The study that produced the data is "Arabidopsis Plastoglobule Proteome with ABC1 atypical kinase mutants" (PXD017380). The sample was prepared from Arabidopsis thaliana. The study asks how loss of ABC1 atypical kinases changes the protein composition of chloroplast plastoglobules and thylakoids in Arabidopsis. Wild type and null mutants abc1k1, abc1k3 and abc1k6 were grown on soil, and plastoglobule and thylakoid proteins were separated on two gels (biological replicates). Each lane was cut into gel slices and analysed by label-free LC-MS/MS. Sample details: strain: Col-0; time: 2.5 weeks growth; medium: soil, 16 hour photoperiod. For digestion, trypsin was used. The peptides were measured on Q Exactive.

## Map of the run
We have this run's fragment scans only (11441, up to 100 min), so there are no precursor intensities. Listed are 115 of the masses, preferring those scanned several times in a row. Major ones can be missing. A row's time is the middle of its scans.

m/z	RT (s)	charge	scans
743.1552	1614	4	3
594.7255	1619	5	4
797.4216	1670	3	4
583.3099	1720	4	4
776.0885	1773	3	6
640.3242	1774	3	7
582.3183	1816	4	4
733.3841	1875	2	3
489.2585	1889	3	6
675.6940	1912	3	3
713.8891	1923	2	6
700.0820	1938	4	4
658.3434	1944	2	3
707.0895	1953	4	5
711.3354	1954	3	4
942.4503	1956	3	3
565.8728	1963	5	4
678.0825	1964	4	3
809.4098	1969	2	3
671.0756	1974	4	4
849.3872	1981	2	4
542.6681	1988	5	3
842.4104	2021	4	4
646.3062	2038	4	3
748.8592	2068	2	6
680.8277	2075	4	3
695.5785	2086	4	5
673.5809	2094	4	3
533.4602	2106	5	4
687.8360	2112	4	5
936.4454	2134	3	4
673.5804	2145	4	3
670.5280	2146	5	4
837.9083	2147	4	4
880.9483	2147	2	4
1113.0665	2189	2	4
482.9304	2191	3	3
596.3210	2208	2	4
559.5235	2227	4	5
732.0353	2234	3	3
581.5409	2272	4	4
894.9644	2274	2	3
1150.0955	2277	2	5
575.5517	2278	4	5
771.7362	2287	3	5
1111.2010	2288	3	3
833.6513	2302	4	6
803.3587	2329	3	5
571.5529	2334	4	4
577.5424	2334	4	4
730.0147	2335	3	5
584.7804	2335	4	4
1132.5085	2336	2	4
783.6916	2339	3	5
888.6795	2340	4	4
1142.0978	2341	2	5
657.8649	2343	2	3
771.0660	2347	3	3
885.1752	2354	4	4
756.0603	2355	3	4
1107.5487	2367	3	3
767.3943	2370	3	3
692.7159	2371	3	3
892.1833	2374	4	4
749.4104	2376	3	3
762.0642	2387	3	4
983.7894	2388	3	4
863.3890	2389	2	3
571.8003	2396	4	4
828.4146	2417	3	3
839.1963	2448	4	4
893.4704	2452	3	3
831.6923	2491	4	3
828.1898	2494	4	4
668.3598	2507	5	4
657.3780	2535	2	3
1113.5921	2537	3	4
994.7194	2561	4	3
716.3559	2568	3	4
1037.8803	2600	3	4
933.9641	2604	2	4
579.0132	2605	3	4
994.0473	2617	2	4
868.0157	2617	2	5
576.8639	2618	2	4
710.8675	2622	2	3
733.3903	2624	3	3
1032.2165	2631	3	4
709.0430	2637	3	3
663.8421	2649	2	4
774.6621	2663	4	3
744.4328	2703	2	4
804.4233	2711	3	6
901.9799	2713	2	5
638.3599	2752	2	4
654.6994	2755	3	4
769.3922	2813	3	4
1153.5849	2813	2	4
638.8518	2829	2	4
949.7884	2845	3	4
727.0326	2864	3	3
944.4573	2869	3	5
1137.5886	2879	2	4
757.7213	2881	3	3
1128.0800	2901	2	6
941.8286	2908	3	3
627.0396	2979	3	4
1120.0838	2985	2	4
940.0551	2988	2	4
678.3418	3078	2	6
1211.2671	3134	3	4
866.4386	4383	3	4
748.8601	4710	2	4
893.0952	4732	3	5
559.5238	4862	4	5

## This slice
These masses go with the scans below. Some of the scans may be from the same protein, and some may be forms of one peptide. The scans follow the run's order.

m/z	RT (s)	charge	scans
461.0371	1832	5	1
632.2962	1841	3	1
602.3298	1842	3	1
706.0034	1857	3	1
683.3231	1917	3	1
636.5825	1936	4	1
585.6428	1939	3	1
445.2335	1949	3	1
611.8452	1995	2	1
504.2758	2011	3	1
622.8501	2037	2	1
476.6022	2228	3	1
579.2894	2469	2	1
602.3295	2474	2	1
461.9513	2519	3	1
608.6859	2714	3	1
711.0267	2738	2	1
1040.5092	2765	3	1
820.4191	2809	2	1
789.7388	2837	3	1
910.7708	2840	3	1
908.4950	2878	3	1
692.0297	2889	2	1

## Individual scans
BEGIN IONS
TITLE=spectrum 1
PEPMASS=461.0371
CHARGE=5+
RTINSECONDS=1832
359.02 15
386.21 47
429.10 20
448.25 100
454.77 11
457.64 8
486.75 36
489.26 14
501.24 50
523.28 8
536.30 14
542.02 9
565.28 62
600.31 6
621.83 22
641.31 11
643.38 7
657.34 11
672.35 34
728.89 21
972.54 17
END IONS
ID: M(ox)GKPGQTEITLKDDLPDRDR
P(correct): 90%
Also possible: none
Peaks accounted for: {"y9++": 565.28, "y8++": 501.24, "y6++": 386.21, "y11++": 672.35, "y10++": 621.83, "y12++": 728.89, "y5-NH3": 641.31, "prec-NH3^5": 457.64}

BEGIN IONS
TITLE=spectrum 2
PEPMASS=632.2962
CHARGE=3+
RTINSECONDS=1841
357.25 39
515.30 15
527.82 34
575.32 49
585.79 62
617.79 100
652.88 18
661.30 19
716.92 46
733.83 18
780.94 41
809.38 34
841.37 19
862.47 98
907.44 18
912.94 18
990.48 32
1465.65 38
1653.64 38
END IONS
ID: TLSQGSSPM(ox)SM(ox)DFHPIK
P(correct): 90%
Also possible: none
Peaks accounted for: {"y10++": 617.79, "y10-CH4SO++": 585.79, "y3": 357.25, "y13": 1465.65, "y8": 990.48, "y11++": 661.30}

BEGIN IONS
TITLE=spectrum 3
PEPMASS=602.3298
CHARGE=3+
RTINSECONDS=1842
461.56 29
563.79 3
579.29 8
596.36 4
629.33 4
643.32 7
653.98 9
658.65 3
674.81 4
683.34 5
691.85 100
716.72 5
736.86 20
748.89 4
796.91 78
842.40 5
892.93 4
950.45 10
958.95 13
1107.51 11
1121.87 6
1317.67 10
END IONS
ID: VLPLPQGRPNSAPSDTR
P(correct): 90%
Also possible: none
Peaks accounted for: {"y13++": 691.85, "y15++": 796.91, "y11++": 579.29, "y12++": 643.32, "y13-NH3++": 683.34}

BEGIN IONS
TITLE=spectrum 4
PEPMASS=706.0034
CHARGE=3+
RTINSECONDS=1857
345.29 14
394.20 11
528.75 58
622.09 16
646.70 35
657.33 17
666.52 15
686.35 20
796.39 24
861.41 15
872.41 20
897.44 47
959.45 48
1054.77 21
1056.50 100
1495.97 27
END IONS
ID: TPPTNASLDYPSADSEHVSK
P(correct): 90%
Also possible: none
Peaks accounted for: {"y10": 1056.50, "y10++": 528.75, "y9": 959.45, "b9": 897.44, "y8": 872.41, "y6": 686.35}

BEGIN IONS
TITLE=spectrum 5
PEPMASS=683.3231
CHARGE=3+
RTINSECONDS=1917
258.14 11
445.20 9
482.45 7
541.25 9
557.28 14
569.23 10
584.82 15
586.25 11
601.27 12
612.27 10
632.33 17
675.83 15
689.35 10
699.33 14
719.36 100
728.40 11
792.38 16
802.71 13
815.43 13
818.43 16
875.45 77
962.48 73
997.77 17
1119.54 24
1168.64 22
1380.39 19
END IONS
ID: IDQEAAASDGQSGVSDELQK
P(correct): 90%
Also possible: none
Peaks accounted for: {"y6": 719.36, "y8": 875.45, "y9": 962.48, "y5": 632.33, "y7": 818.43, "b7": 699.33, "int SDEL": 445.20}

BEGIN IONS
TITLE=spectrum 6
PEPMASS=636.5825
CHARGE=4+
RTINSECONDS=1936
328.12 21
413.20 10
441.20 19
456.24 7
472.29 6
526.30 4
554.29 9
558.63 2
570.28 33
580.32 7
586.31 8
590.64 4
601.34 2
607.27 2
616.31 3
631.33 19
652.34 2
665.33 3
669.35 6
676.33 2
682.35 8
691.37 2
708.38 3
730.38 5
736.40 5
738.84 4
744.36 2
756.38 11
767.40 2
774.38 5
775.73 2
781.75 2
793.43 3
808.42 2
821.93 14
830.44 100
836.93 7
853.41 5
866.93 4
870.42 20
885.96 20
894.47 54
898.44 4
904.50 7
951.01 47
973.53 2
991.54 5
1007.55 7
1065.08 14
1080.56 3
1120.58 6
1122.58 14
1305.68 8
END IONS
ID: TTPDDIIQPTRPQPLNSVNSGHR
P(correct): 99%
Also possible: none
Peaks accounted for: {"y15++": 830.44, "b16++": 894.47, "y17++": 951.01, "y5": 570.28, "b16-NH3++": 885.96, "y8": 870.42, "int PDDI": 441.20, "y20++": 1122.58, "y19++": 1065.08, "y15-NH3++": 821.93, "b7": 756.38, "y12": 1305.68, "int PDDIIQ": 682.35, "y18++": 1007.55, "int PTRPQ": 580.32, "y6": 669.35, "y8-NH3": 853.41, "y10": 1080.56}

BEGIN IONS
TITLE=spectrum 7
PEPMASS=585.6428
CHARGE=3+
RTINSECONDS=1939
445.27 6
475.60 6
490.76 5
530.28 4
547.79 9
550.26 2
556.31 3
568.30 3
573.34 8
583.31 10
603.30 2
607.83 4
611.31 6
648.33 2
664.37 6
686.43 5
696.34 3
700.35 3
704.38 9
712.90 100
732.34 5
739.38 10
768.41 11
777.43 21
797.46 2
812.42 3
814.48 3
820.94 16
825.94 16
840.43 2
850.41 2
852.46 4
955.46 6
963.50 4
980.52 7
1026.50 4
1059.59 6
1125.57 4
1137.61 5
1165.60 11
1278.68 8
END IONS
ID: NSEPIREDQIQNAIK
P(correct): 99%
Also possible: none
Peaks accounted for: {"y12++": 712.90, "y13++": 777.43, "y14++": 820.94, "y13-H2O++": 768.41, "y12-NH3++": 704.38, "y5": 573.34, "int PIRED": 611.31, "y12+++": 475.60, "y4": 445.27, "y11++": 664.37, "y6": 686.43, "y10++": 607.83, "y14-NH3++": 812.42, "y7": 814.48, "y5-NH3": 556.31, "y7-NH3": 797.46}
Probably co-isolated: KNLLYVADTENHALR, charge 3, m/z 586.32; its peaks: y6 739.38, y7 840.43, y8 955.46, y9 1026.50, y10 1125.57

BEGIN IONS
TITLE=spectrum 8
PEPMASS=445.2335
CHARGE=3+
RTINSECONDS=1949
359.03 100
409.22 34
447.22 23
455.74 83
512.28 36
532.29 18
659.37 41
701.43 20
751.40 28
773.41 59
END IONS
ID: YFIHNHLSFR
P(correct): 99%
Also possible: none
Peaks accounted for: {"y7++": 455.74, "y6": 773.41, "y5": 659.37, "y8++": 512.28, "y3": 409.22, "y7-NH3++": 447.22}

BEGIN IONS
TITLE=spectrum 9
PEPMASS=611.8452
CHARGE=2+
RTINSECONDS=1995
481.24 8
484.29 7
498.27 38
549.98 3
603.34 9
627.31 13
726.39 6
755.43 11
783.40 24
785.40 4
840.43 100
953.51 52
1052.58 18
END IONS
ID: AVVLGGVEPPER
P(correct): 99%
Also possible: none
Peaks accounted for: {"y8": 840.43, "y9": 953.51, "y4": 498.27, "y7": 783.40, "y10": 1052.58, "y5": 627.31, "prec-NH3++": 603.34, "y4-NH3": 481.24, "y6": 726.39}

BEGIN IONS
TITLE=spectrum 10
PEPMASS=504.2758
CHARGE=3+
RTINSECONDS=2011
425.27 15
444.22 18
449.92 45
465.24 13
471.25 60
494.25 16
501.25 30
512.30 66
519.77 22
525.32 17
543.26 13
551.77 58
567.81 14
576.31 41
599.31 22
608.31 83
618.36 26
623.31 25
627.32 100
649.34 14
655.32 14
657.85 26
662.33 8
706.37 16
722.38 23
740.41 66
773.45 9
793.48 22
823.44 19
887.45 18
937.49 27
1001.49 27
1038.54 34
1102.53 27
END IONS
ID: VPVLTNM(ox)LDSHLR
P(correct): 99%
Also possible: none
Peaks accounted for: {"y5": 627.32, "y10++": 608.31, "y4": 512.30, "y6": 740.41, "y12+++": 471.25, "y9++": 551.77, "y10-CH4SO++": 576.31, "y9-CH4SO": 1038.54, "y8++": 501.25, "y9": 1102.53, "y8-CH4SO": 937.49, "y8": 1001.49, "y11++": 657.85, "y6-H2O": 722.38, "y10-H2O++": 599.31, "y9-CH4SO++": 519.77, "y7-CH4SO": 823.44, "y7++": 444.22, "y7": 887.45, "y12++": 706.37, "y3": 425.27, "y11-NH3++": 649.34, "y9-NH3++": 543.26}

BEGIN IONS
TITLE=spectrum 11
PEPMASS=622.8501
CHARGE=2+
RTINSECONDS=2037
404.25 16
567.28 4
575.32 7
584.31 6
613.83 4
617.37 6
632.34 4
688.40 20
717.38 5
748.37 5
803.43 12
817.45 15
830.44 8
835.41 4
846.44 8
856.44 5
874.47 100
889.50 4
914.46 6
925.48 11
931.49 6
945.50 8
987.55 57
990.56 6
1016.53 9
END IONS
ID: SAVLGEANVLSGK
P(correct): 99%
Also possible: none
Peaks accounted for: {"y9": 874.47, "y10": 987.55, "y7": 688.40, "y4": 404.25, "y8": 817.45, "y6": 617.37, "y9-H2O": 856.44}

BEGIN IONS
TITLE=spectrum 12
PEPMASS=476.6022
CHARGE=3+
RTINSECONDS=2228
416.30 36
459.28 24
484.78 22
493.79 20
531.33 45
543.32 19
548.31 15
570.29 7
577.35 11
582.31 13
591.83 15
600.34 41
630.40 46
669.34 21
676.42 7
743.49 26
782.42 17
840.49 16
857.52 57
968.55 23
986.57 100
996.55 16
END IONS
ID: DINVENLVDLRK
P(correct): 99%
Also possible: none
Peaks accounted for: {"y8": 986.57, "y7": 857.52, "y5": 630.40, "y4": 531.33, "y10++": 600.34, "y3": 416.30, "y6": 743.49, "y8-H2O": 968.55, "y8-H2O++": 484.78, "y8++": 493.79, "y9++": 543.32, "y7-NH3": 840.49, "y10-NH3++": 591.83}

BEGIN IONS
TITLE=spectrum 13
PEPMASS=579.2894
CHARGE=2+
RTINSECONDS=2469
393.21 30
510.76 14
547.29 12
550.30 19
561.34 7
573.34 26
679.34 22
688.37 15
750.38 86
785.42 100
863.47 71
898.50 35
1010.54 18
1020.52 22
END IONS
ID: M(ox)FLAEIFDR
P(correct): 99%
Also possible: none
Peaks accounted for: {"y6": 750.38, "y7": 863.47, "y5": 679.34, "y4": 550.30, "y8": 1010.54, "prec-CH4SO++": 547.29}
Probably co-isolated: IFLPDGLLDR, charge 2, m/z 579.83; its peaks: y5 573.34, y6 688.37, y7 785.42, y8 898.50

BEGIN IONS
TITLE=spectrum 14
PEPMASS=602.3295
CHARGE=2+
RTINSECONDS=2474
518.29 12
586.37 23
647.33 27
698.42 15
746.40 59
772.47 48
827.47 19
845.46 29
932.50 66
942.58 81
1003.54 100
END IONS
ID: SLASVVEELEK
P(correct): 99%
Also possible: none
Peaks accounted for: {"y9": 1003.54, "y8": 932.50, "y6": 746.40, "y7": 845.46, "y5": 647.33, "y7-H2O": 827.47, "y4": 518.29}

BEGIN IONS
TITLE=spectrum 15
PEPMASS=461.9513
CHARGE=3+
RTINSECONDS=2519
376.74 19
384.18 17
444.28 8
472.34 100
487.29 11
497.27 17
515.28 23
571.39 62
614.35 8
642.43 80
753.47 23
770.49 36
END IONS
ID: LSNSLVQAVALLR
P(correct): 90%
Also possible: none
Peaks accounted for: {"y6": 642.43, "y5": 571.39, "y7": 770.49, "b5": 515.28, "y7-NH3": 753.47, "b4-H2O": 384.18, "b5-H2O": 497.27, "a5": 487.29, "b6": 614.35}

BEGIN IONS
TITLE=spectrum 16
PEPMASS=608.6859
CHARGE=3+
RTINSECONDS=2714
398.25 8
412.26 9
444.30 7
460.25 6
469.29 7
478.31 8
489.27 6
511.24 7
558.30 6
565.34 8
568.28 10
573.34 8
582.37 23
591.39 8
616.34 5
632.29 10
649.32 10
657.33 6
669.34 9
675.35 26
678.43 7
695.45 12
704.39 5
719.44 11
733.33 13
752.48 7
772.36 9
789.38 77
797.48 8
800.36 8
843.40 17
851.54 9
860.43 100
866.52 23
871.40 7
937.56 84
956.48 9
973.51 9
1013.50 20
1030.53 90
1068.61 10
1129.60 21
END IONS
ID: LNALVALVGIANEGNSIR
P(correct): 99%
Also possible: none
Peaks accounted for: {"y8": 860.43, "y10": 1030.53, "y7": 789.38, "y6": 675.35, "b6": 582.37, "y11": 1129.60, "y10-NH3": 1013.50, "y8-NH3": 843.40, "b7": 695.45, "y7-NH3": 772.36, "b9": 851.54, "b4": 412.26, "y9-NH3": 956.48, "y9": 973.51, "b6-NH3": 565.34, "b7-NH3": 678.43, "y6-H2O": 657.33, "y4": 489.27}

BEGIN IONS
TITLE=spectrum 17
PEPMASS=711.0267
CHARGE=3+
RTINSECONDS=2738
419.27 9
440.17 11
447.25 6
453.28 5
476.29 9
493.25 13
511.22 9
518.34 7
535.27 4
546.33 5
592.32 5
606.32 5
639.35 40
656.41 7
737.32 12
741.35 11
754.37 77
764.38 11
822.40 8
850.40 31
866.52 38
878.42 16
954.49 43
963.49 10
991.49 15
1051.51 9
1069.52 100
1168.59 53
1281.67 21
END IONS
ID: FYEAPEILVDSIDYTSLR
P(correct): 99%
Also possible: none
Peaks accounted for: {"y9": 1069.52, "y6": 754.37, "y10": 1168.59, "y8": 954.49, "y5": 639.35, "b7": 850.40, "y11": 1281.67, "b6": 737.32, "b8": 963.49, "b4": 511.22, "y4": 476.29, "y9-H2O": 1051.51, "a7": 822.40, "y9++": 535.27}

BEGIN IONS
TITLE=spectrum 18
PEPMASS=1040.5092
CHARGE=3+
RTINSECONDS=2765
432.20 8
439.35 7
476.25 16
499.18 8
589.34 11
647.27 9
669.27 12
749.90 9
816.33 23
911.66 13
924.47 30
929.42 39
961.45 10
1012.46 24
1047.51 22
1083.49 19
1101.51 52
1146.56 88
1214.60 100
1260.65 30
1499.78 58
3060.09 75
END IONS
ID: (pyro)-QAYAHDFITALPNGYNTIVDDDLLSGGQK
P(correct): 90%
Also possible: none
Peaks accounted for: {"b11": 1214.60, "y11": 1146.56, "b10": 1101.51, "b8": 929.42, "b9-H2O": 1012.46, "b7": 816.33, "y10": 1047.51, "b10-H2O": 1083.49, "y5": 476.25, "b6": 669.27, "y6": 589.34}

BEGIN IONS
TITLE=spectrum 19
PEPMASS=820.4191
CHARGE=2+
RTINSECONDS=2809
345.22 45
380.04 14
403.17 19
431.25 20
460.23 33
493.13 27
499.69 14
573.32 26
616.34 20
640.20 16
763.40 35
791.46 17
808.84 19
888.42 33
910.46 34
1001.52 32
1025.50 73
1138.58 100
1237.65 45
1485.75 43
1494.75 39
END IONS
ID: SVSEVLDFFGVDPTK
P(correct): 99%
Also possible: none
Peaks accounted for: {"y10": 1138.58, "y9": 1025.50, "y3": 345.22, "y11": 1237.65, "y7": 763.40, "y8": 910.46, "y4": 460.23, "y6": 616.34}

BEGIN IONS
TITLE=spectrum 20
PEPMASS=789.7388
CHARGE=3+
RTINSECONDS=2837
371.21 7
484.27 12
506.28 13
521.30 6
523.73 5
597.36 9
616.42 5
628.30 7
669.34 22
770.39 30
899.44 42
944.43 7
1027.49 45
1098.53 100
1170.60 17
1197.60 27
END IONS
ID: LIQEITASANEVAQETYSLMR
P(correct): 90%
Also possible: none
Peaks accounted for: {"y9": 1098.53, "y8": 1027.49, "y7": 899.44, "y6": 770.39, "y10": 1197.60, "y5": 669.34, "b11": 1170.60, "y4": 506.28, "b4": 484.27, "b5": 597.36}

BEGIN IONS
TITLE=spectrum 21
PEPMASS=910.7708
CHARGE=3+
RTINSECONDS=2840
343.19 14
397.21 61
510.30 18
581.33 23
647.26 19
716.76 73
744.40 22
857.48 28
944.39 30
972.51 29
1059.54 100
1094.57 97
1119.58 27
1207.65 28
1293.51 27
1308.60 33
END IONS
ID: AVPAEPM(ox)SWEVSEELSDLYAIYSK
P(correct): 90%
Also possible: none
Peaks accounted for: {"y9": 1059.54, "y3": 397.21, "y8": 972.51, "y7": 857.48, "y5": 581.33, "y6": 744.40}

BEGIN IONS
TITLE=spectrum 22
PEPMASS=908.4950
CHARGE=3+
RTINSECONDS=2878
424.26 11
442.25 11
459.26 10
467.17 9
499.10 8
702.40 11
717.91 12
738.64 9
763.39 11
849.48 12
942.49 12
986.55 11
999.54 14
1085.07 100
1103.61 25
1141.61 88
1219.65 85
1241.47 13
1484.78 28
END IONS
ID: TAIGVLGDLADTLGSHVGGLIQQSVSSK
P(correct): 60%
Also possible: none
Peaks accounted for: {"y22++": 1085.07, "y23++": 1141.61, "y25++": 1219.65, "y11": 1103.61, "y19++": 942.49, "b5-H2O": 424.26, "y7": 763.39}

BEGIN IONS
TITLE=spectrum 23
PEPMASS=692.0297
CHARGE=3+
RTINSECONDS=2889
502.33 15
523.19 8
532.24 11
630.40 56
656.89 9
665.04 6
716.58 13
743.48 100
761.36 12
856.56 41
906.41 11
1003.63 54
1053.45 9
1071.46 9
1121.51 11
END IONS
ID: QVGYTPDYM(ox)FLLQTILR
P(correct): 90%
Also possible: none
Peaks accounted for: {"y6": 743.48, "y5": 630.40, "y8": 1003.63, "y7": 856.56, "y4": 502.33, "b7": 761.36, "b8-H2O": 906.41, "b5-NH3": 532.24, "b9-H2O": 1053.45, "b9": 1071.46}

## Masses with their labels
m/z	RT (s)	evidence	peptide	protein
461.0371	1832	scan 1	M(ox)GKPGQTEITLKDDLPDRDR	TIC110
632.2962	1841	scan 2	TLSQGSSPM(ox)SM(ox)DFHPIK	TPL (or a close relative)
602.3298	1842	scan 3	VLPLPQGRPNSAPSDTR	TPL
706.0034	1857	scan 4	TPPTNASLDYPSADSEHVSK	TPL
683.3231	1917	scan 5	IDQEAAASDGQSGVSDELQK	PEX14
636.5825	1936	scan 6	TTPDDIIQPTRPQPLNSVNSGHR	Pleckstrin homology (PH) domain-containing protein (F4JNE2)
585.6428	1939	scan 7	NSEPIREDQIQNAIK	PEX14
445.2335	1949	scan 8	YFIHNHLSFR	TMN7 (or a close relative)
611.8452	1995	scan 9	AVVLGGVEPPER	NUP133
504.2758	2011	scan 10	VPVLTNM(ox)LDSHLR	Pleckstrin homology (PH) domain-containing protein (F4JNE2)
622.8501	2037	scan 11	SAVLGEANVLSGK	RLT1
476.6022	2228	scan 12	DINVENLVDLRK	TIC110
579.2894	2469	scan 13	M(ox)FLAEIFDR	Protein RETICULATA-RELATED 1, chloroplastic (A0A654G4D5)
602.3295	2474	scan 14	SLASVVEELEK	TIC110
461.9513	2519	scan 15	LSNSLVQAVALLR	TIC110
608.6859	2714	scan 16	LNALVALVGIANEGNSIR	RLT1
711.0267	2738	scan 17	FYEAPEILVDSIDYTSLR	Pleckstrin homology (PH) domain-containing protein (F4JNE2)
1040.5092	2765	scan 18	(pyro)-QAYAHDFITALPNGYNTIVDDDLLSGGQK	ABCB26
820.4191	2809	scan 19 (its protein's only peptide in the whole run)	SVSEVLDFFGVDPTK	ECA3 (rests on one peptide)
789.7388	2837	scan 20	LIQEITASANEVAQETYSLMR	ABCB26
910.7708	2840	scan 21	AVPAEPM(ox)SWEVSEELSDLYAIYSK	TIC110
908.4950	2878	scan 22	TAIGVLGDLADTLGSHVGGLIQQSVSSK (uncertain)	KPNB1, if the peptide is right
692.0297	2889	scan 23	QVGYTPDYM(ox)FLLQTILR	CHC1

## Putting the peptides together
- Scans 1, 12, 14, 15 and 21: 5 peptides of Protein TIC110, chloroplastic (TIC110, Q8LPR9). These scans cover residues 315-326, 370-380, 698-717, 915-927 and 947-970 of its 1016 residues.
- Scans 2, 3 and 4: 3 peptides of Protein TOPLESS (TPL, Q94AI7). These scans cover residues 286-305, 351-367 and 958-974 of its 1131 residues. 1 of the peptides could also come from a close relative.
- Scans 5 and 7: 2 peptides of Peroxisomal membrane protein PEX14 (PEX14, Q9FXT6). These scans cover residues 49-63 and 454-473 of its 507 residues.
- Scans 6, 10 and 17: 3 peptides of Pleckstrin homology (PH) domain-containing protein (DL4605C, F4JNE2). These scans cover residues 1061-1078, 2193-2215 and 2589-2601 of its 4219 residues.
- Scans 11 and 16: 2 peptides of Homeobox-DDT domain protein RLT1 (RLT1, F4HY56). These scans cover residues 863-875 and 954-971 of its 1705 residues.
- Scans 18 and 20: 2 peptides of ABC transporter B family member 26, chloroplastic (ABCB26, Q8RY46). These scans cover residues 306-326 and 570-598 of its 700 residues.